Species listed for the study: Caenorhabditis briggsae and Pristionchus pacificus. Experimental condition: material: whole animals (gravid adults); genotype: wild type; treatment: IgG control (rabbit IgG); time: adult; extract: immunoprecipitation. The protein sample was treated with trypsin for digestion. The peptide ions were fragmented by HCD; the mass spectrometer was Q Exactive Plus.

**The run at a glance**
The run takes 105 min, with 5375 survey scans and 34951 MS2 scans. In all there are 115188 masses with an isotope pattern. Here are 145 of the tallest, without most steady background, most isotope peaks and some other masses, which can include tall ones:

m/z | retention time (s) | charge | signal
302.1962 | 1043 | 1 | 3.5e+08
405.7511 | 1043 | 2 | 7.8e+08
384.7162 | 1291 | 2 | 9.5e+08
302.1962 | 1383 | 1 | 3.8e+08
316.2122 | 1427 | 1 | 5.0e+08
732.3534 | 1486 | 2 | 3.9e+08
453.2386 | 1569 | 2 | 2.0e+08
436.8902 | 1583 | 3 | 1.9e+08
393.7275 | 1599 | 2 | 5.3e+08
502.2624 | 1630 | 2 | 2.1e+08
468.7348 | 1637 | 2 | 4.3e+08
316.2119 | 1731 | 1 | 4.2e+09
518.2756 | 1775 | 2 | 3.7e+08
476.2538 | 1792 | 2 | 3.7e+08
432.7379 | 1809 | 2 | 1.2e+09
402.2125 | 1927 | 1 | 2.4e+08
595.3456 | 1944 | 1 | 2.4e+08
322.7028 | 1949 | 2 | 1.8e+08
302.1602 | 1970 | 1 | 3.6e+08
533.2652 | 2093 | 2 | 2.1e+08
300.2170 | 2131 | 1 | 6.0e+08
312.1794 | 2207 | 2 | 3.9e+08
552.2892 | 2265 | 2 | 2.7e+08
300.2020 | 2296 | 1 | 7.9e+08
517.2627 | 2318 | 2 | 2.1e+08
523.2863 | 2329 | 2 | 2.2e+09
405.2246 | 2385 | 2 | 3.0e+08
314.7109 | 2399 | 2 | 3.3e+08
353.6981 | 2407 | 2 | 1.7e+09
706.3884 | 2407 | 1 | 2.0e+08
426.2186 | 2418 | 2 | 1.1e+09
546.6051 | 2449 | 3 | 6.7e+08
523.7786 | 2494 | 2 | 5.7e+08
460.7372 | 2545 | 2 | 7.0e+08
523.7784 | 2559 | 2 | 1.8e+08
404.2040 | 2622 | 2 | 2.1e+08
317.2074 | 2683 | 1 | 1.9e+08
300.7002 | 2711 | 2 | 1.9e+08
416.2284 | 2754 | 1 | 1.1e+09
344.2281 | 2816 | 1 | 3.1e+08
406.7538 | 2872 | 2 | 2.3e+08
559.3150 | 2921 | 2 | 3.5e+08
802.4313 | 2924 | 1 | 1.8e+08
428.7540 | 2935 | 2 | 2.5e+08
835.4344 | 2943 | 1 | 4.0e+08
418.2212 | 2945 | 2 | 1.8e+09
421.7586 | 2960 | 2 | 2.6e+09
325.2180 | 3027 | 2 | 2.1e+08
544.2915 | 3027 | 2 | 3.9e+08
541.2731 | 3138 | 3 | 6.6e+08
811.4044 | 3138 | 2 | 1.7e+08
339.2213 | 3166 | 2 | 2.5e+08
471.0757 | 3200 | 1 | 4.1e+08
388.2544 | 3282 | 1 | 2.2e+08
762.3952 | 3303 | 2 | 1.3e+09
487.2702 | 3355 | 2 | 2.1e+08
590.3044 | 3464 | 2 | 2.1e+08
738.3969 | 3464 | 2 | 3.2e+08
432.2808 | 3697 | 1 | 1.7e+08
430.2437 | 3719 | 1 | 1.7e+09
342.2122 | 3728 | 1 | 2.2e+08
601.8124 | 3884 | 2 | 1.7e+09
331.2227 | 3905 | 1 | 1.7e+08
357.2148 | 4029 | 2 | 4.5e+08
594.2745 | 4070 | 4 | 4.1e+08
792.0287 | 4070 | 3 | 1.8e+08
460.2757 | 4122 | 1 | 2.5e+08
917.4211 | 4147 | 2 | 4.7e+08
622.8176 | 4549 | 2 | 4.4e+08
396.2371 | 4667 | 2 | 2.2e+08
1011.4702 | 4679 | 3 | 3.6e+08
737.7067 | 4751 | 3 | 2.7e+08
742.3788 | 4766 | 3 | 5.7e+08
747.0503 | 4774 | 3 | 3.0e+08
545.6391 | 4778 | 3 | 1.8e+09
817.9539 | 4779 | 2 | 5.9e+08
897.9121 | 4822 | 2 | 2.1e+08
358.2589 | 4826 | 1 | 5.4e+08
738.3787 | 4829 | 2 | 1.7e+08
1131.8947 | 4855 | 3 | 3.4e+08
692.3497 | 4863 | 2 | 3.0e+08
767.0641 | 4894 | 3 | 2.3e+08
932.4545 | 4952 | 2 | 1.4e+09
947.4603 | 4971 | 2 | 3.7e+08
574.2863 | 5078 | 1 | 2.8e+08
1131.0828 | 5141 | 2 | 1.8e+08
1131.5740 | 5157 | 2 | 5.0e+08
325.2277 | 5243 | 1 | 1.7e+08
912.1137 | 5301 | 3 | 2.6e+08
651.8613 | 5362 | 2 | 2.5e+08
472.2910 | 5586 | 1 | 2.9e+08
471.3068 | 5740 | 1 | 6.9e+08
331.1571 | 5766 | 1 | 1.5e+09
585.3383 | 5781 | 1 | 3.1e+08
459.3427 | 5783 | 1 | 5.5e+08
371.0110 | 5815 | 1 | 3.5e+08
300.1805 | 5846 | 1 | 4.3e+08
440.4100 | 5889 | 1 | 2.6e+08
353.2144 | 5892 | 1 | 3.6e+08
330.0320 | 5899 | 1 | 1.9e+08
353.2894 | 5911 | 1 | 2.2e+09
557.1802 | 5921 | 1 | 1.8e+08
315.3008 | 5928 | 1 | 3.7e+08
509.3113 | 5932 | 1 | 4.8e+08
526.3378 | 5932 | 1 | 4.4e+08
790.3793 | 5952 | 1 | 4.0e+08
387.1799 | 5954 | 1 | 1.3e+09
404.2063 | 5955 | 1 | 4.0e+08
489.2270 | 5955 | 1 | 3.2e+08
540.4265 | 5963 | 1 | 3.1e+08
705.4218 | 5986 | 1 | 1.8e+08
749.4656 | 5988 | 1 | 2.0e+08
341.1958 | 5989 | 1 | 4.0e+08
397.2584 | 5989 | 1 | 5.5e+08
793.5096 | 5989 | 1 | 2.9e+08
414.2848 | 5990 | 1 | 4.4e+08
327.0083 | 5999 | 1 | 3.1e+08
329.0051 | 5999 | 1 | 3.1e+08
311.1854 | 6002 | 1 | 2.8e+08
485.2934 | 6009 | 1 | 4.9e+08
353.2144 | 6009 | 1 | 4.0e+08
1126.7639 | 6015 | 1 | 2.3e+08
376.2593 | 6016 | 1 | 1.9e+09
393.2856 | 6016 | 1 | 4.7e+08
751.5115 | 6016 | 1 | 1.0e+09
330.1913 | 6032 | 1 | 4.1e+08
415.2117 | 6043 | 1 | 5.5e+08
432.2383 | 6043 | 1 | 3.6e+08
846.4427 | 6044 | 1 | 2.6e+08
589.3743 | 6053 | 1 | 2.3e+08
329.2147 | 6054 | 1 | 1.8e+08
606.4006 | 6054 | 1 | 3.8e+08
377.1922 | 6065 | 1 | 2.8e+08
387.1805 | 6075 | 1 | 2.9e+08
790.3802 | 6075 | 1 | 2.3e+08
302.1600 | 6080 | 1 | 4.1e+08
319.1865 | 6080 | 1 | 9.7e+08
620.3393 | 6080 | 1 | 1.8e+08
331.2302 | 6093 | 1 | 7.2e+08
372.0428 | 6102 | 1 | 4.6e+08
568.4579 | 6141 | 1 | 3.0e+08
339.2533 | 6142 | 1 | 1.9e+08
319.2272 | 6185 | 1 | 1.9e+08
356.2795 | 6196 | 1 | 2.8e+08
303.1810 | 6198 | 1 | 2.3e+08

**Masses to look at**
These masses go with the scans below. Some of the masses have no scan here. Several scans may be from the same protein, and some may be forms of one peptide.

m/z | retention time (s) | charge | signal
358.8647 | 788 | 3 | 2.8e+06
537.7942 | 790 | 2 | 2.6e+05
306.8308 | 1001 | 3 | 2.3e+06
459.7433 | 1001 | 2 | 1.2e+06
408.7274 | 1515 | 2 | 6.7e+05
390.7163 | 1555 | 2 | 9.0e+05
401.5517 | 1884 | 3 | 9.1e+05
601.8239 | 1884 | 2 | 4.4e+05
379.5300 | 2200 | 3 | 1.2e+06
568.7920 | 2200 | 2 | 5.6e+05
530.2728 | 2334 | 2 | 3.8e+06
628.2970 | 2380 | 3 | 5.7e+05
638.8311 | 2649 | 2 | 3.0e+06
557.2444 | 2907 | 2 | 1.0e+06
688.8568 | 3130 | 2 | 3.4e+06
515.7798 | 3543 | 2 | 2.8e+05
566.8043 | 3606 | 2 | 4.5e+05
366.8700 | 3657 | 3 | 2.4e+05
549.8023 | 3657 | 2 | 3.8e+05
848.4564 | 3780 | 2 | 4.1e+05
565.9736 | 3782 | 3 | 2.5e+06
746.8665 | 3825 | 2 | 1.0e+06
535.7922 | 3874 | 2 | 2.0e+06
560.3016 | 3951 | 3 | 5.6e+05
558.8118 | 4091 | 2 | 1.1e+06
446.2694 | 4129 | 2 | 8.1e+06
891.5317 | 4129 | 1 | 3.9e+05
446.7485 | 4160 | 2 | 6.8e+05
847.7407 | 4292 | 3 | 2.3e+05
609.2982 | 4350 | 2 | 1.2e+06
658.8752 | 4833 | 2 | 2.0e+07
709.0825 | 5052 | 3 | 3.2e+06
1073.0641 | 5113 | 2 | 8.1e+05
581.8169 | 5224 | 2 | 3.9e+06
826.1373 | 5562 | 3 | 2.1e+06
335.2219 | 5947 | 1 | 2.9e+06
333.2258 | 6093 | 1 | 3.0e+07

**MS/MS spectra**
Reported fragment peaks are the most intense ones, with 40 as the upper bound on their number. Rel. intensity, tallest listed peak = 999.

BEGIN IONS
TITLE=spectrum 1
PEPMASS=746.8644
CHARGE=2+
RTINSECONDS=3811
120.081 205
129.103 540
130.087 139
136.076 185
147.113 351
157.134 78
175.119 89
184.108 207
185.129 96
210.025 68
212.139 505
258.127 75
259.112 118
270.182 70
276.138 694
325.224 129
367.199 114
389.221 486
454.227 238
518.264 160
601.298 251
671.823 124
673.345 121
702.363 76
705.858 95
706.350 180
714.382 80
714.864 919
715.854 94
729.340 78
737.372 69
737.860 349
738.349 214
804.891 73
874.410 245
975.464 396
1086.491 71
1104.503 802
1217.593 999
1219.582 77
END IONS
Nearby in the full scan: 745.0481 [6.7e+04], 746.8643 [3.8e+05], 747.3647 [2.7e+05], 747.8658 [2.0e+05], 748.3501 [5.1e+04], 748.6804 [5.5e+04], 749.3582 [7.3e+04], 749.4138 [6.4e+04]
Fragment assignments: {"147.113": "y1 +K", "367.199": "y3 +GY", "454.227": "y4 +S", "601.298": "y5 +F", "714.382": "y6 +I", "874.410": "y7 +C[+57.0215]", "975.464": "y8 +T", "1104.503": "y9 +E", "1217.593": "y10 +L", "673.345": "y11++ +K", "276.138": "b2 +M[+15.9949]K", "389.221": "b3 +L", "518.264": "b4 +E", "129.103": "y1-H2O", "130.087": "y1-NH3", "1086.491": "y9-H2O", "212.139": "b2-CH4SO", "258.127": "b2-H2O", "259.112": "b2-NH3", "325.224": "b3-CH4SO", "714.864": "precursor-CH4SO++", "737.860": "precursor-H2O++", "738.349": "precursor-NH3++", "120.081": "immonium F", "136.076": "immonium Y"}
Proposed peptide: M[+15.9949]KLETC[+57.0215]IFSGYK (confident)
From: Large ribosomal subunit protein eL24 (WBGene00096050, A0A454XUC7, Pristionchus pacificus)

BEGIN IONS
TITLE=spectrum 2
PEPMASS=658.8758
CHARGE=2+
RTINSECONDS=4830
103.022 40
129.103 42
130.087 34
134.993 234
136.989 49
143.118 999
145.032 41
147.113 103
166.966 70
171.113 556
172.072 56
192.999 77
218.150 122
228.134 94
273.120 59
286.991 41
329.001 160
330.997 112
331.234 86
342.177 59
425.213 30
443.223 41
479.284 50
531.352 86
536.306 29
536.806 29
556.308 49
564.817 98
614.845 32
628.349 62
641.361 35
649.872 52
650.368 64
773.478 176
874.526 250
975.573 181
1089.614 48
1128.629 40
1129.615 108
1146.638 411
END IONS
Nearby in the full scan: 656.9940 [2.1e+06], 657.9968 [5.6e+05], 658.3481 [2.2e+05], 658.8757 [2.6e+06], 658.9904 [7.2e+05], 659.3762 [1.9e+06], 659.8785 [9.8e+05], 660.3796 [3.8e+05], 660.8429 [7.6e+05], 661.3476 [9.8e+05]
Fragment assignments: {"147.113": "y1 +K", "218.150": "y2 +A", "331.234": "y3 +L", "531.352": "y5 +SI", "773.478": "y7 +LE", "874.526": "y8 +T", "975.573": "y9 +T", "1089.614": "y10 +N", "1146.638": "y11 +G", "171.113": "b2 +AV", "228.134": "b3 +G", "342.177": "b4 +N", "443.223": "b5 +T", "129.103": "y1-H2O", "130.087": "y1-NH3", "479.284": "y9-H2O++", "536.306": "y10-H2O++", "1128.629": "y11-H2O", "1129.615": "y11-NH3", "564.817": "y11-H2O++", "614.845": "y12-NH3++", "425.213": "b5-H2O", "143.118": "a2", "649.872": "precursor-H2O++", "650.368": "precursor-NH3++", "172.072": "internal-GN", "273.120": "internal-GNT", "536.806": "y10-H2O++ M+1"}
Proposed peptide: AVGNTTLESILAK (confident)
From: Large ribosomal subunit protein eL24 (WBGene00096050, A0A454XUC7, Pristionchus pacificus)

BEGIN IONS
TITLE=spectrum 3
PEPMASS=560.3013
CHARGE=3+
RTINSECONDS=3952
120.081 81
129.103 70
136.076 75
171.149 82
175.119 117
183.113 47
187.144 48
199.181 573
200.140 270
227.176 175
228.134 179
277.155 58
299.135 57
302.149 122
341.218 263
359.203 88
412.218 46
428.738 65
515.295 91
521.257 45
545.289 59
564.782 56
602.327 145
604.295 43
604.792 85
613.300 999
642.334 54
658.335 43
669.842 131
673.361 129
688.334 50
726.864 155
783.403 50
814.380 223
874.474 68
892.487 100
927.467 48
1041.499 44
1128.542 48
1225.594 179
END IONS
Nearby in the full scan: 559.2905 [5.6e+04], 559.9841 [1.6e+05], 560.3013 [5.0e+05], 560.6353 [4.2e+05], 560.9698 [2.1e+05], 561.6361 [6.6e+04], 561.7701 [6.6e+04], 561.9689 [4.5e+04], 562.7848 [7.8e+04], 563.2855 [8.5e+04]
Fragment assignments: {"175.119": "y1 +R", "642.334": "y5", "814.380": "y7 +GD", "927.467": "y8 +L", "1041.499": "y9 +N", "521.257": "y9++", "1128.542": "y10 +S", "1225.594": "y11 +P", "613.300": "y11++", "669.842": "y12++ +L", "726.864": "y13++ +N", "783.403": "y14++ +I", "227.176": "b2 +II", "341.218": "b3 +N", "604.295": "y11-H2O++", "604.792": "y11-NH3++", "199.181": "a2", "200.140": "internal-IN-CO", "228.134": "internal-IN", "299.135": "internal-PSN", "412.218": "internal-NLPS"}
Proposed peptide: IINLPSNLGDQTTHR (confident)
From: Uncharacterized protein (WBGene00304949, A0A8R1V3K2, Pristionchus pacificus)

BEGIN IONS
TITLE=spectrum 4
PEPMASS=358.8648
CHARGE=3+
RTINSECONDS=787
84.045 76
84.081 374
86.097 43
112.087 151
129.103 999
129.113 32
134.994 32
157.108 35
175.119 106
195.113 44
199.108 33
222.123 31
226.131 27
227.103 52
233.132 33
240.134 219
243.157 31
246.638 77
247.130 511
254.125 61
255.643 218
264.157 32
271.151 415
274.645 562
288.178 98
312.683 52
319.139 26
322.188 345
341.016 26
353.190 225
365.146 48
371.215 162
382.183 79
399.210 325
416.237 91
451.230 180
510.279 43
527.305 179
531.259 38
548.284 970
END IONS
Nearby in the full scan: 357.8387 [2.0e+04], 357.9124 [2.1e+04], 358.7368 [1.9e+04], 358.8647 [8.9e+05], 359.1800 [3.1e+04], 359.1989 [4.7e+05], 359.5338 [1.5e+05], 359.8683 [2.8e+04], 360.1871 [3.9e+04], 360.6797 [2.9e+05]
Fragment assignments: {"175.119": "y1 +R", "322.188": "y2 +F", "451.230": "y3 +E", "548.284": "y4 +P", "274.645": "y4++", "226.131": "y5+++ +K", "271.151": "b2 +RN", "399.210": "b3 +Q", "527.305": "b4 +K", "264.157": "b4++", "312.683": "b5++ +P", "157.108": "y1-H2O", "531.259": "y4-NH3", "254.125": "b2-NH3", "382.183": "b3-NH3", "510.279": "b4-NH3", "255.643": "b4-NH3++", "129.113": "a1", "243.157": "a2", "371.215": "a3", "353.190": "precursor-NH3+++", "199.108": "internal-PE-CO", "227.103": "internal-PE", "84.045": "immonium E-H2O", "84.081": "immonium K-NH3", "112.087": "immonium R-NH3"}
Proposed peptide: RNQKPEFR (confident)
From: Large ribosomal subunit protein eL24 (WBGene00096050, A0A454XUC7, Pristionchus pacificus)

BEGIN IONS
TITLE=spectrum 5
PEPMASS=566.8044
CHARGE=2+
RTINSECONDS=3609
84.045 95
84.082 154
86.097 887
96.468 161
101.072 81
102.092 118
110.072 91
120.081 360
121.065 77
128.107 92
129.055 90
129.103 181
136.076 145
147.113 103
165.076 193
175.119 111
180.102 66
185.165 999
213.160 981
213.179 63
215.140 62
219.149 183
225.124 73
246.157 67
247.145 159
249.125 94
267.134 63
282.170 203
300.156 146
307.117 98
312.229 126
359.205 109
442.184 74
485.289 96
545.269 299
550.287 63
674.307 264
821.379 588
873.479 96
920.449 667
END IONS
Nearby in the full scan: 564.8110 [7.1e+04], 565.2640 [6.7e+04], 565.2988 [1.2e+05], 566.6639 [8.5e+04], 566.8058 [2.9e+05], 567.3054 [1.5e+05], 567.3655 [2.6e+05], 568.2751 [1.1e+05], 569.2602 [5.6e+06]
Fragment assignments: {"175.119": "y1 +R", "359.205": "y3 +PS", "545.269": "y5 +GE", "674.307": "y6 +E", "821.379": "y7 +F", "920.449": "y8 +V", "213.160": "b2 +VI", "312.229": "b3 +V", "185.165": "a2", "219.149": "internal-VF-CO", "247.145": "internal-VF", "84.045": "immonium E-H2O", "86.097": "immonium L/I", "120.081": "immonium F"}
Proposed peptide: VIVFEGEPSR (confident)
From: Uncharacterized protein (WBGene00304949, A0A8R1V3K2, Pristionchus pacificus)

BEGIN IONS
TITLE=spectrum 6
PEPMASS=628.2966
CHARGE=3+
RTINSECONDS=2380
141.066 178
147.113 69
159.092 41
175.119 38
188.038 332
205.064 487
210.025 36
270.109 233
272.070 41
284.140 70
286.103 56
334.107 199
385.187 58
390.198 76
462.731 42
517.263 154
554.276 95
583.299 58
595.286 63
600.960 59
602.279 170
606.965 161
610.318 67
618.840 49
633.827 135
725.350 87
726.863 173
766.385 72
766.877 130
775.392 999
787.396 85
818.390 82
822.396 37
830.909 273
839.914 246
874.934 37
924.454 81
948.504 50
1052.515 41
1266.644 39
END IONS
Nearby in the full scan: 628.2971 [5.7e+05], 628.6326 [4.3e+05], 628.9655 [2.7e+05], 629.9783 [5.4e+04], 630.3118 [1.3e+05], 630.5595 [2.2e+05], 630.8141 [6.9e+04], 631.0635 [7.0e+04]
Fragment assignments: {"147.113": "y1 +K", "390.198": "y3 +NE", "602.279": "y5 +PD", "787.396": "y7 +GK", "924.454": "y8 +H", "462.731": "y8++", "1052.515": "y9 +Q", "583.299": "y10++ +L", "1266.644": "y11 +T", "633.827": "y11++", "726.863": "y12++ +W", "775.392": "y13++ +P", "517.263": "y13+++", "839.914": "y14++ +E", "205.064": "b2 +GM[+15.9949]", "334.107": "b3 +E", "766.385": "y13-H2O++", "766.877": "y13-NH3++", "830.909": "y14-H2O++", "141.066": "b2-CH4SO", "270.109": "b3-CH4SO", "606.965": "precursor-CH4SO+++", "284.140": "internal-PW", "385.187": "internal-PWT", "159.092": "immonium W"}
Proposed peptide: GM[+15.9949]EPWTLQHGKPDNEK (confident)
From: Electron transfer flavoprotein-ubiquinone oxidoreductase (WBGene00092507, A0A2A6CDD8, Pristionchus pacificus)

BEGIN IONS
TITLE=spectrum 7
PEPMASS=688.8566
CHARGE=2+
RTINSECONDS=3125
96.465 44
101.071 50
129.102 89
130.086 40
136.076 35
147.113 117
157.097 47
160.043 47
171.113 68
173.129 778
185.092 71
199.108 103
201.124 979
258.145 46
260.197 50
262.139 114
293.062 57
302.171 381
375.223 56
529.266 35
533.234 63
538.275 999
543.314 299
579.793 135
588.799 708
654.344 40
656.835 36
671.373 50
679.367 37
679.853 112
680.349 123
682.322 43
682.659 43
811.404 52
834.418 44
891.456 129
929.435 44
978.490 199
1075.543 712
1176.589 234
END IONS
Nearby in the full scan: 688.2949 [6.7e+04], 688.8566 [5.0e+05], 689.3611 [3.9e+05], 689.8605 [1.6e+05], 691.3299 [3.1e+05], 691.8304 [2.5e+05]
Fragment assignments: {"147.113": "y1 +K", "262.139": "y2 +D", "375.223": "y3 +L", "543.314": "y5 +PA", "671.373": "y6 +Q", "891.456": "y8 +GY", "978.490": "y9 +S", "1075.543": "y10 +P", "538.275": "y10++", "1176.589": "y11 +T", "588.799": "y11++", "201.124": "b2 +TV", "302.171": "b3 +T", "129.102": "y1-H2O", "130.086": "y1-NH3", "654.344": "y6-NH3", "529.266": "y10-H2O++", "579.793": "y11-H2O++", "173.129": "a2", "679.853": "precursor-H2O++", "680.349": "precursor-NH3++", "157.097": "internal-PS-CO", "171.113": "internal-TP-CO", "185.092": "internal-PS", "199.108": "internal-TP", "533.234": "internal-PSGYQ", "101.071": "immonium Q", "136.076": "immonium Y"}
Proposed peptide: TVTPSGYQPALDK (confident)
From: Electron transfer flavoprotein-ubiquinone oxidoreductase (WBGene00092507, A0A2A6CDD8, Pristionchus pacificus)

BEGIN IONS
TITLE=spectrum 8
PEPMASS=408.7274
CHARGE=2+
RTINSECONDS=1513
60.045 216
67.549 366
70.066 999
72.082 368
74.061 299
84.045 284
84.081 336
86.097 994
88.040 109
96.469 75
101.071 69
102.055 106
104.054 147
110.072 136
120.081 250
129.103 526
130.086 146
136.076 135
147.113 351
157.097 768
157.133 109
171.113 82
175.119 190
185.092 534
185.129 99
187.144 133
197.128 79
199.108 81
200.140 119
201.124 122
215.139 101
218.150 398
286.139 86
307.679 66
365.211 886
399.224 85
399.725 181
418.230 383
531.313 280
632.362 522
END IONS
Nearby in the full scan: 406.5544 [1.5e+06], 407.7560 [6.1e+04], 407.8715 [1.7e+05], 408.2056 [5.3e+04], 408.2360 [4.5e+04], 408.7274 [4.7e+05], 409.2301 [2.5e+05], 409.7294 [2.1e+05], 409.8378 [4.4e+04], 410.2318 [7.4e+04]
Fragment assignments: {"147.113": "y1 +K", "218.150": "y2 +A", "418.230": "y4 +AE", "531.313": "y5 +L", "632.362": "y6 +T", "365.211": "y7++ +P", "185.092": "b2 +SP", "286.139": "b3 +T", "399.224": "b4 +L", "129.103": "y1-H2O", "130.086": "y1-NH3", "200.140": "y2-H2O", "201.124": "y2-NH3", "307.679": "y6-H2O++", "60.045": "a1", "157.097": "a2", "399.725": "precursor-H2O++", "157.133": "internal-LA-CO", "171.113": "internal-PT-CO", "185.129": "internal-LA", "187.144": "internal-TL-CO", "197.128": "internal-TL-H2O", "199.108": "internal-PT", "215.139": "internal-TL", "70.066": "immonium P", "74.061": "immonium T", "84.045": "immonium E-H2O", "84.081": "immonium K-NH3", "86.097": "immonium L/I", "102.055": "immonium E"}
Proposed peptide: SPTLAEAK (confident)
From: Proteasome subunit alpha type-4 (WBGene00104138, A0A2A6CC49, Pristionchus pacificus)

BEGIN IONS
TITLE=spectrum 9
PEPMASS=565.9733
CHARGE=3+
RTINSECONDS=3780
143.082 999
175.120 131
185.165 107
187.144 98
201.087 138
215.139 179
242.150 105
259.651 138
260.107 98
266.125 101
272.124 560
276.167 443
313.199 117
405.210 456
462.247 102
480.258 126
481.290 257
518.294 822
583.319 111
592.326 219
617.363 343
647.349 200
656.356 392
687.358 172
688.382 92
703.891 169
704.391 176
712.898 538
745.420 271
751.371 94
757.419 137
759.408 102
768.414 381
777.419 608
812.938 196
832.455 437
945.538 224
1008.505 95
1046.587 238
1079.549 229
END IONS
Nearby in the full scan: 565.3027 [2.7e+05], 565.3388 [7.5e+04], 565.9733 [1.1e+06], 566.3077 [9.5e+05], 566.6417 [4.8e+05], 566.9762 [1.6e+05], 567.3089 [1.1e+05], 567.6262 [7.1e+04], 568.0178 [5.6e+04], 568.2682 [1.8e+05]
Fragment assignments: {"175.120": "y1 +R", "276.167": "y2 +T", "405.210": "y3 +E", "518.294": "y4 +I", "259.651": "y4++", "617.363": "y5 +V", "745.420": "y7 +GA", "832.455": "y8 +S", "945.538": "y9 +L", "1046.587": "y10 +T", "592.326": "y11++ +H", "656.356": "y13++ +GA", "712.898": "y14++ +L", "777.419": "y15++ +E", "812.938": "y16++ +A", "143.082": "b2 +AA", "272.124": "b3 +E", "751.371": "b8", "1008.505": "b11 +LSG", "1079.549": "b12 +A", "583.319": "y11-H2O++", "647.349": "y13-H2O++", "703.891": "y14-H2O++", "704.391": "y14-NH3++", "768.414": "y15-H2O++", "187.144": "internal-TL-CO", "201.087": "internal-AE", "215.139": "internal-TL", "242.150": "internal-LGA", "266.125": "internal-GAH"}
Proposed peptide: AAELGAHTLSGAVIETR (confident)
From: Electron transfer flavoprotein-ubiquinone oxidoreductase (WBGene00092507, A0A2A6CDD8, Pristionchus pacificus)

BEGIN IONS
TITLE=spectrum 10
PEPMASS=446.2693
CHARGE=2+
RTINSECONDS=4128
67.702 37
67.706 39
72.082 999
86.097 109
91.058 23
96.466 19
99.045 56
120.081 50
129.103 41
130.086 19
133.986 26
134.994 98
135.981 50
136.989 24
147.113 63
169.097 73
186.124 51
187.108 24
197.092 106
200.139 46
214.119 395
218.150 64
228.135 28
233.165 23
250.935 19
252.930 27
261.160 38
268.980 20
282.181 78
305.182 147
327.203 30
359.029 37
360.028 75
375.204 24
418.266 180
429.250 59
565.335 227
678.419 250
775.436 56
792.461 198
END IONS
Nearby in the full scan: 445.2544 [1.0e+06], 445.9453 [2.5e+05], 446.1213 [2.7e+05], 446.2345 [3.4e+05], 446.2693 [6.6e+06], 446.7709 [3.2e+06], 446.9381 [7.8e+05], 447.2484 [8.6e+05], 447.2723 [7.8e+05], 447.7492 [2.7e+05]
Fragment assignments: {"147.113": "y1 +K", "218.150": "y2 +A", "305.182": "y3 +S", "418.266": "y4 +L", "565.335": "y5 +F", "678.419": "y6 +I", "792.461": "y7 +N", "214.119": "b2 +VN", "327.203": "b3 +I", "129.103": "y1-H2O", "130.086": "y1-NH3", "200.139": "y2-H2O", "775.436": "y7-NH3", "197.092": "b2-NH3", "186.124": "a2", "228.135": "internal-NI", "233.165": "internal-IF-CO", "261.160": "internal-IF", "375.204": "internal-NIF", "72.082": "immonium V", "86.097": "immonium L/I", "120.081": "immonium F"}
Proposed peptide: VNIFLSAK (confident)
From: Large ribosomal subunit protein eL24 (WBGene00096050, A0A454XUC7, Pristionchus pacificus)

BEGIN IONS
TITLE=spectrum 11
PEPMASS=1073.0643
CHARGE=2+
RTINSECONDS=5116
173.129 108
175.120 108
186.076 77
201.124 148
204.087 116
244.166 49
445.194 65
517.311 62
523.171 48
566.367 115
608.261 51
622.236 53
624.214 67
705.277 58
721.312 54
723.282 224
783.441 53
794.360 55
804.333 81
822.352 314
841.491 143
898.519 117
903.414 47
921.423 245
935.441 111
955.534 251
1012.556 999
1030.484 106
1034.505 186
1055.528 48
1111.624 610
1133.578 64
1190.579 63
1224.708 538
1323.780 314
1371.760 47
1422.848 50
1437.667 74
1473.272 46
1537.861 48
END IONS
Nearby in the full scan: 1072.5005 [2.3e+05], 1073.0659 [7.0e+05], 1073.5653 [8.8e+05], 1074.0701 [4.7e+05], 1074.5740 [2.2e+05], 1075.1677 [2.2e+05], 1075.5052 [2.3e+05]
Fragment assignments: {"175.120": "y1 +R", "517.311": "y5", "841.491": "y9", "898.519": "y10 +G", "955.534": "y11 +G", "1012.556": "y12 +G", "1111.624": "y13 +V", "1224.708": "y14 +I", "1323.780": "y15 +V", "1422.848": "y16 +V", "1537.861": "y17 +D", "201.124": "b2 +VT", "445.194": "b4 +DE", "608.261": "b5 +Y", "723.282": "b6 +D", "822.352": "b7 +V", "921.423": "b8 +V", "1034.505": "b9 +I", "1133.578": "b10 +V", "705.277": "b6-H2O", "903.414": "b8-H2O", "173.129": "a2", "794.360": "a7", "523.171": "internal-DEYD"}
Proposed peptide: VTDEYDVVIVGGGPGGLSAAIR (confident)
From: Electron transfer flavoprotein-ubiquinone oxidoreductase (WBGene00092507, A0A2A6CDD8, Pristionchus pacificus)

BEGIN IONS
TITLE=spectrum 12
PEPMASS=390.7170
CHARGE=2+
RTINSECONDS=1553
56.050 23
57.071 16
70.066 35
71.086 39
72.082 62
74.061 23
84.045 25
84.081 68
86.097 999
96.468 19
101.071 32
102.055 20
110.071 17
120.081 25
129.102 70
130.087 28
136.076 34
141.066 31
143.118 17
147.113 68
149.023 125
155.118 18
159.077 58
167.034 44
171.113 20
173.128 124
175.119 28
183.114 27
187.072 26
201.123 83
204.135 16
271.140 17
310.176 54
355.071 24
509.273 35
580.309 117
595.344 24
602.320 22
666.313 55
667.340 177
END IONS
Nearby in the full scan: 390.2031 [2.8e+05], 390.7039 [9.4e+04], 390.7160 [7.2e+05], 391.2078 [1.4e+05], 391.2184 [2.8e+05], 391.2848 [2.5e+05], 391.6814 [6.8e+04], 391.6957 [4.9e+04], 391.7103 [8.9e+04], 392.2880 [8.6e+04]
Fragment assignments: {"147.113": "y1 +K", "310.176": "y2 +Y", "509.273": "y4 +AQ", "580.309": "y5 +A", "667.340": "y6 +S", "201.123": "b2 +LS", "129.102": "y1-H2O", "130.087": "y1-NH3", "183.114": "b2-H2O", "173.128": "a2", "141.066": "internal-SA-H2O", "159.077": "internal-SA", "271.140": "internal-AAQ", "84.045": "immonium Q-NH3", "84.081": "immonium K-NH3", "86.097": "immonium L/I", "101.071": "immonium Q", "136.076": "immonium Y"}
Proposed peptide: LSAAQYK (confident)
From: Proteasome subunit alpha type-4 (WBGene00104138, A0A2A6CC49, Pristionchus pacificus)

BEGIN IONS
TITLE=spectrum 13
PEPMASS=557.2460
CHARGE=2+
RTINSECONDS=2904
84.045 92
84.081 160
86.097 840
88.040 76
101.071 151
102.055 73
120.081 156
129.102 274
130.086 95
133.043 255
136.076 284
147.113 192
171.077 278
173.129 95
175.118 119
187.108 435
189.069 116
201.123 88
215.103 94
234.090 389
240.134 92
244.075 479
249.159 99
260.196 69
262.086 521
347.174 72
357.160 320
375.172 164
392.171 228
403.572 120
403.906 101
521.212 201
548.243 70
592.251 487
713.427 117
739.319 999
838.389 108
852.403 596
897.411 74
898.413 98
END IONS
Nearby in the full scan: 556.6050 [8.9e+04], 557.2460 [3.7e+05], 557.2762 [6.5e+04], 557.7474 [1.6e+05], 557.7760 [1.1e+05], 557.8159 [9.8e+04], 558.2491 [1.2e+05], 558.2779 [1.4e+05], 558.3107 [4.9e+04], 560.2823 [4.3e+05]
Fragment assignments: {"175.118": "y1 +R", "392.171": "y3 +GC[+57.0215]", "521.212": "y4 +E", "592.251": "y5 +A", "739.319": "y6 +F", "852.403": "y7 +I", "262.086": "b2 +C[+57.0215]T", "375.172": "b3 +I", "244.075": "b2-H2O", "357.160": "b3-H2O", "133.043": "a1", "234.090": "a2", "347.174": "a3", "548.243": "precursor-H2O++", "84.045": "immonium E-H2O", "86.097": "immonium L/I", "102.055": "immonium E", "120.081": "immonium F"}
Proposed peptide: C[+57.0215]TIFAEGC[+57.0215]R (confident)
From: Electron transfer flavoprotein-ubiquinone oxidoreductase (WBGene00092507, A0A2A6CDD8, Pristionchus pacificus)

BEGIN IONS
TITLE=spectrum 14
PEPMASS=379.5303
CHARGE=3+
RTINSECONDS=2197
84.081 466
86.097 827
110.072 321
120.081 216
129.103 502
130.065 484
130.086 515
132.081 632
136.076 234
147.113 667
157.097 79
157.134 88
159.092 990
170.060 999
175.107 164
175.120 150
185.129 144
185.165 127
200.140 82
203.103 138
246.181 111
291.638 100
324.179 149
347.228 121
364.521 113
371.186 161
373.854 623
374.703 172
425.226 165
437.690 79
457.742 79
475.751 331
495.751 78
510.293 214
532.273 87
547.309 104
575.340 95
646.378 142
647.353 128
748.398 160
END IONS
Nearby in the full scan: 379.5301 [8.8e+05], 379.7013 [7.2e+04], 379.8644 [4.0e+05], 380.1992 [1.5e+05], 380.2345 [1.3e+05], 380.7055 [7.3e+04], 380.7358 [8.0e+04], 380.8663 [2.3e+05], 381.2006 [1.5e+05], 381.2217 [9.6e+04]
Fragment assignments: {"147.113": "y1 +K", "246.181": "y2 +V", "347.228": "y3 +T", "510.293": "y4 +Y", "647.353": "y5 +H", "324.179": "y5++", "748.398": "y6 +T", "374.703": "y6++", "425.226": "y7++ +T", "475.751": "y8++ +T", "129.103": "y1-H2O", "130.086": "y1-NH3", "373.854": "precursor-NH3+++", "175.107": "internal-TT-CO", "203.103": "internal-TT", "84.081": "immonium K-NH3", "110.072": "immonium H", "136.076": "immonium Y", "159.092": "immonium W"}
Proposed peptide: WTTTHYTVK (confident)
From: Electron transfer flavoprotein-ubiquinone oxidoreductase (WBGene00092507, A0A2A6CDD8, Pristionchus pacificus)

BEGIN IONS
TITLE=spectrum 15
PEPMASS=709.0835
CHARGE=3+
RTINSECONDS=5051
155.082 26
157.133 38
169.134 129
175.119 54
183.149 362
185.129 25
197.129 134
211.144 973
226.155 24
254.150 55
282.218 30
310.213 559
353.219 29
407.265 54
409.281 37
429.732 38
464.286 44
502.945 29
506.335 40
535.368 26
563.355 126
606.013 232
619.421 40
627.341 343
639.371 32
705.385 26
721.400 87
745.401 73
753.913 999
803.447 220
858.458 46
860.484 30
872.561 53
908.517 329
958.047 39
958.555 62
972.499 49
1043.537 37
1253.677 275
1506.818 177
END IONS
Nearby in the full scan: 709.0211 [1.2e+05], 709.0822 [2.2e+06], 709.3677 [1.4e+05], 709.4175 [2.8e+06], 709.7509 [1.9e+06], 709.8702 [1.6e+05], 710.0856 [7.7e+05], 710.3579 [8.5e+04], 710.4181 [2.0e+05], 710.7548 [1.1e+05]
Fragment assignments: {"175.119": "y1 +R", "721.400": "y6", "858.458": "y7 +H", "429.732": "y7++", "972.499": "y8 +N", "1043.537": "y9 +A", "1253.677": "y11 +PL", "627.341": "y11++", "705.385": "y13++ +GV", "1506.818": "y14 +P", "753.913": "y14++", "803.447": "y15++ +V", "908.517": "y17++ +PI", "606.013": "y17+++", "958.047": "y18++ +V", "211.144": "b2 +IP", "310.213": "b3 +V", "407.265": "b4 +P", "619.421": "b6 +IV", "872.561": "b9 +PGV", "745.401": "y14-NH3++", "183.149": "a2", "282.218": "a3", "155.082": "internal-PG", "157.133": "internal-LA-CO", "169.134": "internal-PV-CO", "185.129": "internal-LA", "197.129": "internal-PV", "254.150": "internal-VPG", "353.219": "internal-VPGV", "409.281": "internal-VPIV", "464.286": "internal-PIVPG", "506.335": "internal-PVPIV", "563.355": "internal-PIVPGV", "958.555": "y18++ M+1"}
Proposed peptide: IPVPIVPGVPLANHGNYIVR (confident)
From: Electron transfer flavoprotein-ubiquinone oxidoreductase (WBGene00092507, A0A2A6CDD8, Pristionchus pacificus)

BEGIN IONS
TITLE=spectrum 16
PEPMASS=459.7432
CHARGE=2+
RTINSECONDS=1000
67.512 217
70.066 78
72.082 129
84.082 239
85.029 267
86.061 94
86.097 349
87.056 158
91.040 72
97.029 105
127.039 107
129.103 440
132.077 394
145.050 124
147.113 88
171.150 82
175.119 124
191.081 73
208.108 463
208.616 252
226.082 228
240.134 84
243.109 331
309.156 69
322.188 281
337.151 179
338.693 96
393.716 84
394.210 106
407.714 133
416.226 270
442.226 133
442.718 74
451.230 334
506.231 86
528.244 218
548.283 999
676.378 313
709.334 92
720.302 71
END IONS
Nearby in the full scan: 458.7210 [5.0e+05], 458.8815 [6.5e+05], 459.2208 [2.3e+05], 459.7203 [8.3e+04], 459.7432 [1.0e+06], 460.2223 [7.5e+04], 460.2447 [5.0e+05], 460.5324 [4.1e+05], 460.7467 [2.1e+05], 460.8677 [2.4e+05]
Relative to scan 4, the neutral mass is about 156.10 Da lighter. The peaks in common include that scan's y1, y2, y3 and y4. Shifted by that mass: that scan's b3 to 243.109 (b2 here).
Fragment assignments: {"175.119": "y1 +R", "322.188": "y2 +F", "451.230": "y3 +E", "548.283": "y4 +P", "676.378": "y5 +K", "338.693": "y5++", "243.109": "b2 +NQ", "393.716": "y6-H2O++", "394.210": "y6-NH3++", "226.082": "b2-NH3", "87.056": "a1", "70.066": "immonium P", "84.082": "immonium K-NH3"}
Proposed peptide: NQKPEFR (confident)
From: Large ribosomal subunit protein eL24 (WBGene00096050, A0A454XUC7, Pristionchus pacificus)

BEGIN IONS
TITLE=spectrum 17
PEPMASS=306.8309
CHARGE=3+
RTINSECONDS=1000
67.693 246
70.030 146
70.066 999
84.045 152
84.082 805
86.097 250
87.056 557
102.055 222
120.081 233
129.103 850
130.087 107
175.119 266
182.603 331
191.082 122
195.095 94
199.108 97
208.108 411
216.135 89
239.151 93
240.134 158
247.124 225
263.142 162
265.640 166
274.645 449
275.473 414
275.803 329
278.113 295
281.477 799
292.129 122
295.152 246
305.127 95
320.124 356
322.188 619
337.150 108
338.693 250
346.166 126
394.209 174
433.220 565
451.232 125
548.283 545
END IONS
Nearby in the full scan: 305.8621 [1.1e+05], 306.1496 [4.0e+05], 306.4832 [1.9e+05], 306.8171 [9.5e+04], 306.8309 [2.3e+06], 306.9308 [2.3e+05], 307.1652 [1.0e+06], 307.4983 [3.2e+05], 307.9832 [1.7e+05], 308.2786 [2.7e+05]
The same neutral mass as scan 16, at another charge and at about the same time. The peaks in common include that scan's y1, y2, y3, y4 and y5++.
Fragment assignments: {"175.119": "y1 +R", "322.188": "y2 +F", "451.232": "y3 +E", "548.283": "y4 +P", "274.645": "y4++", "338.693": "y5++ +K", "433.220": "y3-H2O", "265.640": "y4-H2O++", "394.209": "y6-NH3++", "87.056": "a1", "70.066": "immonium P", "84.045": "immonium E-H2O", "84.082": "immonium K-NH3", "102.055": "immonium E", "120.081": "immonium F"}
Proposed peptide: NQKPEFR (confident)
From: Large ribosomal subunit protein eL24 (WBGene00096050, A0A454XUC7, Pristionchus pacificus)

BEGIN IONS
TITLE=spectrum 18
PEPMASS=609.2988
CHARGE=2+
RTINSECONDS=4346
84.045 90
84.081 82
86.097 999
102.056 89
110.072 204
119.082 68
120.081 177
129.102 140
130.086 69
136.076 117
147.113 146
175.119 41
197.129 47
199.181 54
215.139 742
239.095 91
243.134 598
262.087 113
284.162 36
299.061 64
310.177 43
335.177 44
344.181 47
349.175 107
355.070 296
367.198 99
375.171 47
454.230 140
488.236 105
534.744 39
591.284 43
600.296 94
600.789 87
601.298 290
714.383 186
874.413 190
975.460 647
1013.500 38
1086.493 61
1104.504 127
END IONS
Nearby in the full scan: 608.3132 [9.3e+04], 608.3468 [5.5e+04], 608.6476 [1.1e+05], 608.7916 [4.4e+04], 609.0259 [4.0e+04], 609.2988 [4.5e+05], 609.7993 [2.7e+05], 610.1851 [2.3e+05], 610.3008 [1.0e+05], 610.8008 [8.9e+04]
Compared with scan 1, this peptide measures about 275.13 Da lighter. Recurring here: that scan's y1, y3, y4, y5, y6, y7, y8 and y9. Moved by the same mass: that scan's b4 to 243.134 (b2 here).
Fragment assignments: {"147.113": "y1 +K", "310.177": "y2 +Y", "367.198": "y3 +G", "454.230": "y4 +S", "601.298": "y5 +F", "714.383": "y6 +I", "874.413": "y7 +C[+57.0215]", "975.460": "y8 +T", "488.236": "y8++", "1104.504": "y9 +E", "243.134": "b2 +LE", "344.181": "b3 +T", "129.102": "y1-H2O", "130.086": "y1-NH3", "1086.493": "y9-H2O", "215.139": "a2", "600.296": "precursor-H2O++", "600.789": "precursor-NH3++", "262.087": "internal-TC[+57.0215]", "375.171": "internal-TC[+57.0215]I", "84.045": "immonium E-H2O", "84.081": "immonium K-NH3", "86.097": "immonium L/I", "102.056": "immonium E", "120.081": "immonium F", "136.076": "immonium Y"}
Proposed peptide: LETC[+57.0215]IFSGYK (confident)
From: Large ribosomal subunit protein eL24 (WBGene00096050, A0A454XUC7, Pristionchus pacificus)

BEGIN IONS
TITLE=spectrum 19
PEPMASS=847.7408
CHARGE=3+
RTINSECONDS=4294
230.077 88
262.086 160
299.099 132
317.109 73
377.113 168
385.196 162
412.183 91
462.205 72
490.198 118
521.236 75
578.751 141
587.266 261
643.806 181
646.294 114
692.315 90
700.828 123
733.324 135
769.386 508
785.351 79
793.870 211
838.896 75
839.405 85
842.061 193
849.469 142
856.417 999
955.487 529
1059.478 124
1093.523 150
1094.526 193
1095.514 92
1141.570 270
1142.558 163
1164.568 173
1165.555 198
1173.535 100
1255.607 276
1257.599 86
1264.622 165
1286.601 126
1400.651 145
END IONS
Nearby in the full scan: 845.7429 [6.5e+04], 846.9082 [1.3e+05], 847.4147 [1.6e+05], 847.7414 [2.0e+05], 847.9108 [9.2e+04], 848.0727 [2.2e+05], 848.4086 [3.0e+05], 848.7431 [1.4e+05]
Fragment assignments: {"769.386": "y8", "385.196": "y8++", "856.417": "y9 +S", "955.487": "y10 +V", "1141.570": "y11 +W", "1255.607": "y12 +N", "262.086": "b2 +TC[+57.0215]", "377.113": "b3 +D", "490.198": "b4 +I", "733.324": "b6 +KD", "1059.478": "b9 +PTQ", "1173.535": "b10 +N", "587.266": "b10++", "1286.601": "b11 +I", "643.806": "b11++", "1400.651": "b12 +N", "700.828": "b12++", "793.870": "b13++ +W", "521.236": "b9-H2O++", "578.751": "b10-NH3++", "692.315": "b12-NH3++", "785.351": "b13-NH3++", "462.205": "a4", "842.061": "precursor-NH3+++"}
Proposed peptide: TC[+57.0215]DIKDPTQNINWVSPQGGEGPK (confident)
From: Electron transfer flavoprotein-ubiquinone oxidoreductase (WBGene00092507, A0A2A6CDD8, Pristionchus pacificus)

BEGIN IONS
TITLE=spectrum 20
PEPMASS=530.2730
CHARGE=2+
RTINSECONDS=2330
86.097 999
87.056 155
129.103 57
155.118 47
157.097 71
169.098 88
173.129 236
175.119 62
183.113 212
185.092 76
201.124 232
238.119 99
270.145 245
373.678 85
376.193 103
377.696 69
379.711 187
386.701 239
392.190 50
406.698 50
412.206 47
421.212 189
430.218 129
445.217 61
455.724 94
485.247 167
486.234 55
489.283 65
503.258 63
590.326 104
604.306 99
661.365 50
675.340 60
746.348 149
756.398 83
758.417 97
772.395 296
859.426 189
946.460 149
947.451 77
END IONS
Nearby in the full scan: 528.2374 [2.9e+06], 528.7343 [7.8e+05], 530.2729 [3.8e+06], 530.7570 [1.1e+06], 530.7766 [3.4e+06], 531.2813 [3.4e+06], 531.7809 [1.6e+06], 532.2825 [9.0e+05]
Fragment assignments: no ion series assigned
Proposed peptide: unknown

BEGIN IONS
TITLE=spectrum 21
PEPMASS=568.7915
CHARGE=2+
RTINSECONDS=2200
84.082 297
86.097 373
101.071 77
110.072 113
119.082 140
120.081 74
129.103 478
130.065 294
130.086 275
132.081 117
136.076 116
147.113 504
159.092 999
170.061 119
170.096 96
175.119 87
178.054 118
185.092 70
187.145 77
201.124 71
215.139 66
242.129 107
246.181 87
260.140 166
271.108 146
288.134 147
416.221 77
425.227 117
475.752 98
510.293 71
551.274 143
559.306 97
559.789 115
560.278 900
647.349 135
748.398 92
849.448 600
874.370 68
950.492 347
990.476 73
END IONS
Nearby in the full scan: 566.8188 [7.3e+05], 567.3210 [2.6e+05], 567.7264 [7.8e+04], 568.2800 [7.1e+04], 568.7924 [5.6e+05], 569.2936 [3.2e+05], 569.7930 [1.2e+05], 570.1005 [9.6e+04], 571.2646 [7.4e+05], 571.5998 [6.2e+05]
Same neutral mass as scan 14, at another charge and at about the same time. Shared peaks include scan 14's y1, y2, y4, y5, y6, y7++ and y8++.
Fragment assignments: {"147.113": "y1 +K", "246.181": "y2 +V", "510.293": "y4 +YT", "647.349": "y5 +H", "748.398": "y6 +T", "849.448": "y7 +T", "425.227": "y7++", "950.492": "y8 +T", "475.752": "y8++", "288.134": "b2 +WT", "990.476": "b8", "129.103": "y1-H2O", "130.086": "y1-NH3", "416.221": "y7-H2O++", "260.140": "a2", "559.789": "precursor-H2O++", "560.278": "precursor-NH3++", "201.124": "internal-TV", "84.082": "immonium K-NH3", "110.072": "immonium H", "136.076": "immonium Y", "159.092": "immonium W"}
Proposed peptide: WTTTHYTVK (confident)
From: Electron transfer flavoprotein-ubiquinone oxidoreductase (WBGene00092507, A0A2A6CDD8, Pristionchus pacificus)

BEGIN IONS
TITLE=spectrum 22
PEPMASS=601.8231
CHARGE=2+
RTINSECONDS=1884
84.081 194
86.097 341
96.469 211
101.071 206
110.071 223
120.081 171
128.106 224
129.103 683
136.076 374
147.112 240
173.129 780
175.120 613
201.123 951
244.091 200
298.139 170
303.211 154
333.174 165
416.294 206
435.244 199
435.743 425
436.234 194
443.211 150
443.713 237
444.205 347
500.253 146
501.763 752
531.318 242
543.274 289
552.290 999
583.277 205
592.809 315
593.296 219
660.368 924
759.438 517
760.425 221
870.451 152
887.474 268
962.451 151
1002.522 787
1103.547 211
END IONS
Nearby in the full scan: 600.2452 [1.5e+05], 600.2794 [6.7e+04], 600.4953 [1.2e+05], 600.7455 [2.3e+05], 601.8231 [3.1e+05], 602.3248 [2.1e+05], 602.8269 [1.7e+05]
Fragment assignments: {"175.120": "y1 +R", "303.211": "y2 +K", "416.294": "y3 +I", "531.318": "y4 +D", "660.368": "y5 +E", "759.438": "y6 +V", "1002.522": "y8 +DQ", "501.763": "y8++", "552.290": "y9++ +T", "201.123": "b2 +VT", "444.205": "b4 +DQ", "543.274": "b5 +V", "870.451": "y7-NH3", "435.244": "y7-H2O++", "435.743": "y7-NH3++", "298.139": "b3-H2O", "173.129": "a2", "592.809": "precursor-H2O++", "244.091": "internal-DQ", "84.081": "immonium K-NH3", "86.097": "immonium L/I", "101.071": "immonium Q"}
Proposed peptide: VTDQVEDIKR (confident)
From: Uncharacterized protein (WBGene00304949, A0A8R1V3K2, Pristionchus pacificus)

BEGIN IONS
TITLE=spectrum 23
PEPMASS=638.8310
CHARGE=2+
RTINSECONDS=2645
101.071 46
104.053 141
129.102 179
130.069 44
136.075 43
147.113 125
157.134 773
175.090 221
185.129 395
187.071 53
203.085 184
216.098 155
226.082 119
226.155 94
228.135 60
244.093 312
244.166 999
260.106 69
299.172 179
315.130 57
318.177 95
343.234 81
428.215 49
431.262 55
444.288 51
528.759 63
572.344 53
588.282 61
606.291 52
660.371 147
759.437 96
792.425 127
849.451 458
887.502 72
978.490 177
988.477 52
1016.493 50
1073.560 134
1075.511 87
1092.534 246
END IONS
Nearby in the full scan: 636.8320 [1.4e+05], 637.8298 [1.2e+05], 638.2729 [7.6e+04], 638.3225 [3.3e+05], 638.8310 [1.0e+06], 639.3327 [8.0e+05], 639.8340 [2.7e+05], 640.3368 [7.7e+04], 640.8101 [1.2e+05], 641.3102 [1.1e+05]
Fragment assignments: {"147.113": "y1 +K", "244.166": "y2 +P", "343.234": "y3 +V", "572.344": "y5 +QT", "792.425": "y7 +GY", "849.451": "y8 +G", "978.490": "y9 +E", "1092.534": "y10 +N", "185.129": "b2 +AL", "299.172": "b3 +N", "428.215": "b4 +E", "129.102": "y1-H2O", "226.155": "y2-H2O", "1075.511": "y10-NH3", "157.134": "a2", "187.071": "internal-EG", "216.098": "internal-NE-CO", "226.082": "internal-NE-H2O", "228.135": "internal-LN", "244.093": "internal-NE", "101.071": "immonium Q", "136.075": "immonium Y"}
Proposed peptide: ALNEGGYQTVPK (confident)
From: Electron transfer flavoprotein-ubiquinone oxidoreductase (WBGene00092507, A0A2A6CDD8, Pristionchus pacificus)

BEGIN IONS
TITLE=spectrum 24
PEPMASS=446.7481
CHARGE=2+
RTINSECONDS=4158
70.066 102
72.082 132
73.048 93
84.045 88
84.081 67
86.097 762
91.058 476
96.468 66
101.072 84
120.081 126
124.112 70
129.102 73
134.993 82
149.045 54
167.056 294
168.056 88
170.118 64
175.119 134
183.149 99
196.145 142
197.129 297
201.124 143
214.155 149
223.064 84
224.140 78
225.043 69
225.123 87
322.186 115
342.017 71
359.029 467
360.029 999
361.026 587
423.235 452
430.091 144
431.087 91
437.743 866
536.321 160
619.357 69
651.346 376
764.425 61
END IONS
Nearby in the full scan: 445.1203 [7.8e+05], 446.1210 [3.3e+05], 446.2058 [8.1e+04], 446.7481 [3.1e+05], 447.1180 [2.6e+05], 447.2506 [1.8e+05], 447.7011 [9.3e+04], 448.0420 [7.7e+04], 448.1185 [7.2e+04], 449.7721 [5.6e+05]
Fragment assignments: {"175.119": "y1 +R", "322.186": "y2 +F", "423.235": "y3 +T", "536.321": "y4 +I", "651.346": "y5 +D", "764.425": "y6 +L", "224.140": "b2-H2O", "225.123": "b2-NH3", "101.072": "a1", "214.155": "a2", "437.743": "precursor-H2O++", "84.045": "immonium Q-NH3", "86.097": "immonium L/I", "120.081": "immonium F"}
Proposed peptide: QLDITFR (confident)
From: Uncharacterized protein (WBGene00304949, A0A8R1V3K2, Pristionchus pacificus)

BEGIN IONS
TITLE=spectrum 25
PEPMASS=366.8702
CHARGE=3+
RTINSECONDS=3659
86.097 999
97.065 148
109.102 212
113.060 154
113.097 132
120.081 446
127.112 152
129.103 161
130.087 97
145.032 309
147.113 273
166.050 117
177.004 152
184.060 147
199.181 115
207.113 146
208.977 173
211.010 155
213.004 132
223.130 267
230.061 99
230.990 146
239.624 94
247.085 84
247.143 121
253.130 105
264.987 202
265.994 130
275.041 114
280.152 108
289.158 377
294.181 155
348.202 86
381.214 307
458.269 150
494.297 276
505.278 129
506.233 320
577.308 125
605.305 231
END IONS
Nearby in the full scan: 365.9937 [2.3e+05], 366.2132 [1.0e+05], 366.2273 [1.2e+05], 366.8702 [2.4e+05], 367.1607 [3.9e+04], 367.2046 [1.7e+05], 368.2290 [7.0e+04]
Fragment assignments: {"147.113": "y1 +K", "294.181": "y2 +F", "381.214": "y3 +S", "494.297": "y4 +L", "506.233": "b4", "605.305": "b5 +V", "129.103": "y1-H2O", "130.087": "y1-NH3", "577.308": "a5", "86.097": "immonium L/I", "120.081": "immonium F"}
Proposed peptide: FRDSVLSFK (confident)
From: Uncharacterized protein (WBGene00304949, A0A8R1V3K2, Pristionchus pacificus)

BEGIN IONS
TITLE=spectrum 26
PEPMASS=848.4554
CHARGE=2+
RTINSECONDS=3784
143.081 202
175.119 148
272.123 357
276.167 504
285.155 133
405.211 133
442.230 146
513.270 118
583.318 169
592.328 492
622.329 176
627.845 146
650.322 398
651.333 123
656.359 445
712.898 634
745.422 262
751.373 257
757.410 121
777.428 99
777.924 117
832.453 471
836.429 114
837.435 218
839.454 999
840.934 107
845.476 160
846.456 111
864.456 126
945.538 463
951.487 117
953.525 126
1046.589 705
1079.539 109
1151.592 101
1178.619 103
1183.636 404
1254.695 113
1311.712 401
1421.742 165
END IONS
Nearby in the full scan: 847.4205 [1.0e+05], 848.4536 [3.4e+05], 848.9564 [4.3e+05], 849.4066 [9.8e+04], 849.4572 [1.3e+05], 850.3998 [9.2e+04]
Same neutral mass as scan 9, at another charge and at about the same time. The peaks in common include scan 9's y7, y8, y9, y10, y11++, y13++, y14++ and y15++.
Fragment assignments: {"175.119": "y1 +R", "276.167": "y2 +T", "405.211": "y3 +E", "745.422": "y7", "832.453": "y8 +S", "945.538": "y9 +L", "1046.589": "y10 +T", "1183.636": "y11 +H", "592.328": "y11++", "1254.695": "y12 +A", "627.845": "y12++", "1311.712": "y13 +G", "656.359": "y13++", "712.898": "y14++ +L", "777.428": "y15++ +E", "143.081": "b2 +AA", "272.123": "b3 +E", "442.230": "b5 +LG", "513.270": "b6 +A", "650.322": "b7 +H", "751.373": "b8 +T", "864.456": "b9 +L", "951.487": "b10 +S", "1079.539": "b12 +GA", "1178.619": "b13 +V", "583.318": "y11-H2O++", "846.456": "b9-H2O", "622.329": "a7", "839.454": "precursor-H2O++", "777.924": "y15++ M+1"}
Proposed peptide: AAELGAHTLSGAVIETR (confident)
From: Electron transfer flavoprotein-ubiquinone oxidoreductase (WBGene00092507, A0A2A6CDD8, Pristionchus pacificus)

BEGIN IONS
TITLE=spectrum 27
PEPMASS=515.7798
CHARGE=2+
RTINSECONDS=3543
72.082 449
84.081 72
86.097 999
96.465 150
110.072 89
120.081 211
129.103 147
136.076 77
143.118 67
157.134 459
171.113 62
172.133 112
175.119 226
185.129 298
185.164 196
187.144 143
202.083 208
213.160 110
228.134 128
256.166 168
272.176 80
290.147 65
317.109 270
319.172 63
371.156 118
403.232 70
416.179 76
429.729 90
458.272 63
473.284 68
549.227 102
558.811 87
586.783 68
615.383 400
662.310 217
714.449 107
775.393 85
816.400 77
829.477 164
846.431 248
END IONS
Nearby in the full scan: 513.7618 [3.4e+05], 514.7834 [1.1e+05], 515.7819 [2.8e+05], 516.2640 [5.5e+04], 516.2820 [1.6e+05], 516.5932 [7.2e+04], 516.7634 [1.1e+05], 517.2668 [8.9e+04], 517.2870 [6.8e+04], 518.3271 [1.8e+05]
Fragment assignments: {"175.119": "y1 +R", "290.147": "y2 +D", "403.232": "y3 +L", "615.383": "y5 +VL", "714.449": "y6 +V", "829.477": "y7 +D", "202.083": "b2 +SN", "317.109": "b3 +D", "416.179": "b4 +V", "185.164": "internal-VL-CO", "213.160": "internal-VL", "72.082": "immonium V", "86.097": "immonium L/I"}
Proposed peptide: SNDVVLLDR (confident)
From: PRP18 homolog (WBGene00091791, A0A2A6C3N0, Pristionchus pacificus)

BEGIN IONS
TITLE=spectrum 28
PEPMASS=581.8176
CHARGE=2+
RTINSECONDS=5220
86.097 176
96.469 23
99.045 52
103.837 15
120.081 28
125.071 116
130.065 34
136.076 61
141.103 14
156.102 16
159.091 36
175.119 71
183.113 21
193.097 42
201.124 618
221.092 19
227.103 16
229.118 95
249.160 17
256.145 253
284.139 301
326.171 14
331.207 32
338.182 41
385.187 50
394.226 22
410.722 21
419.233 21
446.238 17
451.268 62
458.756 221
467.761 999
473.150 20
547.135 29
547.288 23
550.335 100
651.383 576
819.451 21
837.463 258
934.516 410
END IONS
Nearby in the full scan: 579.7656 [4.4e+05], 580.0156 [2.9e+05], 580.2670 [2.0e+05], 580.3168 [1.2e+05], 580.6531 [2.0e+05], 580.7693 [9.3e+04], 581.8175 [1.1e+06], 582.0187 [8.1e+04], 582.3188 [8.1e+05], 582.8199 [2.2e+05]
Fragment assignments: {"175.119": "y1 +R", "338.182": "y2 +Y", "451.268": "y3 +L", "550.335": "y4 +V", "651.383": "y5 +T", "837.463": "y6 +W", "419.233": "y6++", "934.516": "y7 +P", "467.761": "y7++", "229.118": "b2 +DI", "326.171": "b3 +P", "819.451": "y6-H2O", "410.722": "y6-NH3++", "458.756": "y7-H2O++", "201.124": "a2", "256.145": "internal-PW-CO", "284.139": "internal-PW", "385.187": "internal-PWT", "86.097": "immonium L/I", "136.076": "immonium Y", "159.091": "immonium W"}
Proposed peptide: DIPWTVLYR (confident)
From: Large ribosomal subunit protein eL24 (WBGene00096050, A0A454XUC7, Pristionchus pacificus)

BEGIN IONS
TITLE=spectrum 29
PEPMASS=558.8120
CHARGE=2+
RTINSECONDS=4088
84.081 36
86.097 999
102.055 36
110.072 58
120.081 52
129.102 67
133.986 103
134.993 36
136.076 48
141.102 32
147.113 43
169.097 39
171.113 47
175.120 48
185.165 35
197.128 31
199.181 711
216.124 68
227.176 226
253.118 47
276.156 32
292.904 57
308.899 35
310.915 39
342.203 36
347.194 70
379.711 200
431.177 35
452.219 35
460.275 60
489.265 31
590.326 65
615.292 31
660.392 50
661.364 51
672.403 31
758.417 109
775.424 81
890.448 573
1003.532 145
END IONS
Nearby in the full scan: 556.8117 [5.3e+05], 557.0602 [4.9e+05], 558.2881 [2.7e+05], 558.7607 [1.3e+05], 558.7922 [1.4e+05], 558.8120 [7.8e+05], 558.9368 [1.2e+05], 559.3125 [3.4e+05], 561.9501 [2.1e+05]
Fragment assignments: {"147.113": "y1 +K", "276.156": "y2 +E", "347.194": "y3 +A", "460.275": "y4 +L", "660.392": "y6 +TV", "775.424": "y7 +D", "890.448": "y8 +D", "1003.532": "y9 +L", "227.176": "b2 +LL", "342.203": "b3 +D", "129.102": "y1-H2O", "199.181": "a2", "431.177": "internal-DDTV", "84.081": "immonium K-NH3", "86.097": "immonium L/I", "102.055": "immonium E"}
Proposed peptide: LLDDTVLAEK (confident)
From: Proteasome subunit alpha type-4 (WBGene00104138, A0A2A6CC49, Pristionchus pacificus)

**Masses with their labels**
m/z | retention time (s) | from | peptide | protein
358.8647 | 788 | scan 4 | RNQKPEFR | Large ribosomal subunit protein eL24 (A0A454XUC7)
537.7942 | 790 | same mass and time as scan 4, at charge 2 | RNQKPEFR | Large ribosomal subunit protein eL24 (A0A454XUC7)
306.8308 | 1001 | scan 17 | NQKPEFR | Large ribosomal subunit protein eL24 (A0A454XUC7)
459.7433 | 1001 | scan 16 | NQKPEFR | Large ribosomal subunit protein eL24 (A0A454XUC7)
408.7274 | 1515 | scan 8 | SPTLAEAK | Proteasome subunit alpha type-4 (A0A2A6CC49)
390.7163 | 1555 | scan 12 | LSAAQYK | Proteasome subunit alpha type-4 (A0A2A6CC49)
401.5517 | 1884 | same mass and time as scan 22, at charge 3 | VTDQVEDIKR | Uncharacterized protein (A0A8R1V3K2)
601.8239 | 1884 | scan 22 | VTDQVEDIKR | Uncharacterized protein (A0A8R1V3K2)
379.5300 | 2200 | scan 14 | WTTTHYTVK | Electron transfer flavoprotein-ubiquinone oxidoreductase (A0A2A6CDD8)
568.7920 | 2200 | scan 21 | WTTTHYTVK | Electron transfer flavoprotein-ubiquinone oxidoreductase (A0A2A6CDD8)
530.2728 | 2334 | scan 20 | unlabelled | -
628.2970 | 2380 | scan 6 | GM[+15.9949]EPWTLQHGKPDNEK | Electron transfer flavoprotein-ubiquinone oxidoreductase (A0A2A6CDD8)
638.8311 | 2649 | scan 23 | ALNEGGYQTVPK | Electron transfer flavoprotein-ubiquinone oxidoreductase (A0A2A6CDD8)
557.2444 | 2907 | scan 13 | C[+57.0215]TIFAEGC[+57.0215]R | Electron transfer flavoprotein-ubiquinone oxidoreductase (A0A2A6CDD8)
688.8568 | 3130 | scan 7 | TVTPSGYQPALDK | Electron transfer flavoprotein-ubiquinone oxidoreductase (A0A2A6CDD8)
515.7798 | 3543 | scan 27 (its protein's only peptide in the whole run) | SNDVVLLDR | PRP18 homolog (A0A2A6C3N0) (rests on one peptide)
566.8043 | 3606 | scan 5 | VIVFEGEPSR | Uncharacterized protein (A0A8R1V3K2)
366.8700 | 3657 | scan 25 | FRDSVLSFK | Uncharacterized protein (A0A8R1V3K2)
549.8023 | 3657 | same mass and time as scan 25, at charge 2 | FRDSVLSFK | Uncharacterized protein (A0A8R1V3K2)
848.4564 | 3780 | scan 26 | AAELGAHTLSGAVIETR | Electron transfer flavoprotein-ubiquinone oxidoreductase (A0A2A6CDD8)
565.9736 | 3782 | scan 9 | AAELGAHTLSGAVIETR | Electron transfer flavoprotein-ubiquinone oxidoreductase (A0A2A6CDD8)
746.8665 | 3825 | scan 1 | M[+15.9949]KLETC[+57.0215]IFSGYK | Large ribosomal subunit protein eL24 (A0A454XUC7)
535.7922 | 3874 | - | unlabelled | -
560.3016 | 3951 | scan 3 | IINLPSNLGDQTTHR | Uncharacterized protein (A0A8R1V3K2)
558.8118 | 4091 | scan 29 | LLDDTVLAEK | Proteasome subunit alpha type-4 (A0A2A6CC49)
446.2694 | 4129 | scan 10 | VNIFLSAK | Large ribosomal subunit protein eL24 (A0A454XUC7)
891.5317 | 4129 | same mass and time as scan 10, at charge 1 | VNIFLSAK | Large ribosomal subunit protein eL24 (A0A454XUC7)
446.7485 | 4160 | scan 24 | QLDITFR | Uncharacterized protein (A0A8R1V3K2)
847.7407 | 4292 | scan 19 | TC[+57.0215]DIKDPTQNINWVSPQGGEGPK | Electron transfer flavoprotein-ubiquinone oxidoreductase (A0A2A6CDD8)
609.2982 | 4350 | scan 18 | LETC[+57.0215]IFSGYK | Large ribosomal subunit protein eL24 (A0A454XUC7)
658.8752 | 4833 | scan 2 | AVGNTTLESILAK | Large ribosomal subunit protein eL24 (A0A454XUC7)
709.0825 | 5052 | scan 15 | IPVPIVPGVPLANHGNYIVR | Electron transfer flavoprotein-ubiquinone oxidoreductase (A0A2A6CDD8)
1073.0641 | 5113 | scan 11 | VTDEYDVVIVGGGPGGLSAAIR | Electron transfer flavoprotein-ubiquinone oxidoreductase (A0A2A6CDD8)
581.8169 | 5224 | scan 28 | DIPWTVLYR | Large ribosomal subunit protein eL24 (A0A454XUC7)
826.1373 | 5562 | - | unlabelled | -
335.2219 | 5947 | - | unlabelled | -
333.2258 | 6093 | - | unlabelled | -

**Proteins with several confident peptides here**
- Scans 1, 2, 4, 10, 16, 17, 18 and 28: 7 peptides of Large ribosomal subunit protein eL24 (WBGene00096050, A0A454XUC7, Pristionchus pacificus). These scans cover residues 1-12, 28-35, 48-56 and 84-104 of its 161 residues.
- Scans 3, 5, 22, 24 and 25: 5 peptides of Uncharacterized protein (WBGene00304949, A0A8R1V3K2, Pristionchus pacificus). These scans cover residues 84-98, 336-354, 530-539 and 559-565 of its 597 residues.
- Scans 6, 7, 9, 11, 13, 14, 15, 19, 21, 23 and 26: 9 peptides of Electron transfer flavoprotein-ubiquinone oxidoreductase (WBGene00092507, A0A2A6CDD8, Pristionchus pacificus). These scans cover residues 23-31, 47-68, 88-104, 138-157, 223-231, 346-357, 404-416, 455-470 and 566-588 of its 592 residues.
- Scans 8, 12 and 29: 3 peptides of Proteasome subunit alpha type-4 (WBGene00104138, A0A2A6CC49, Pristionchus pacificus). These scans cover residues 571-580, 608-614 and 697-704 of its 995 residues.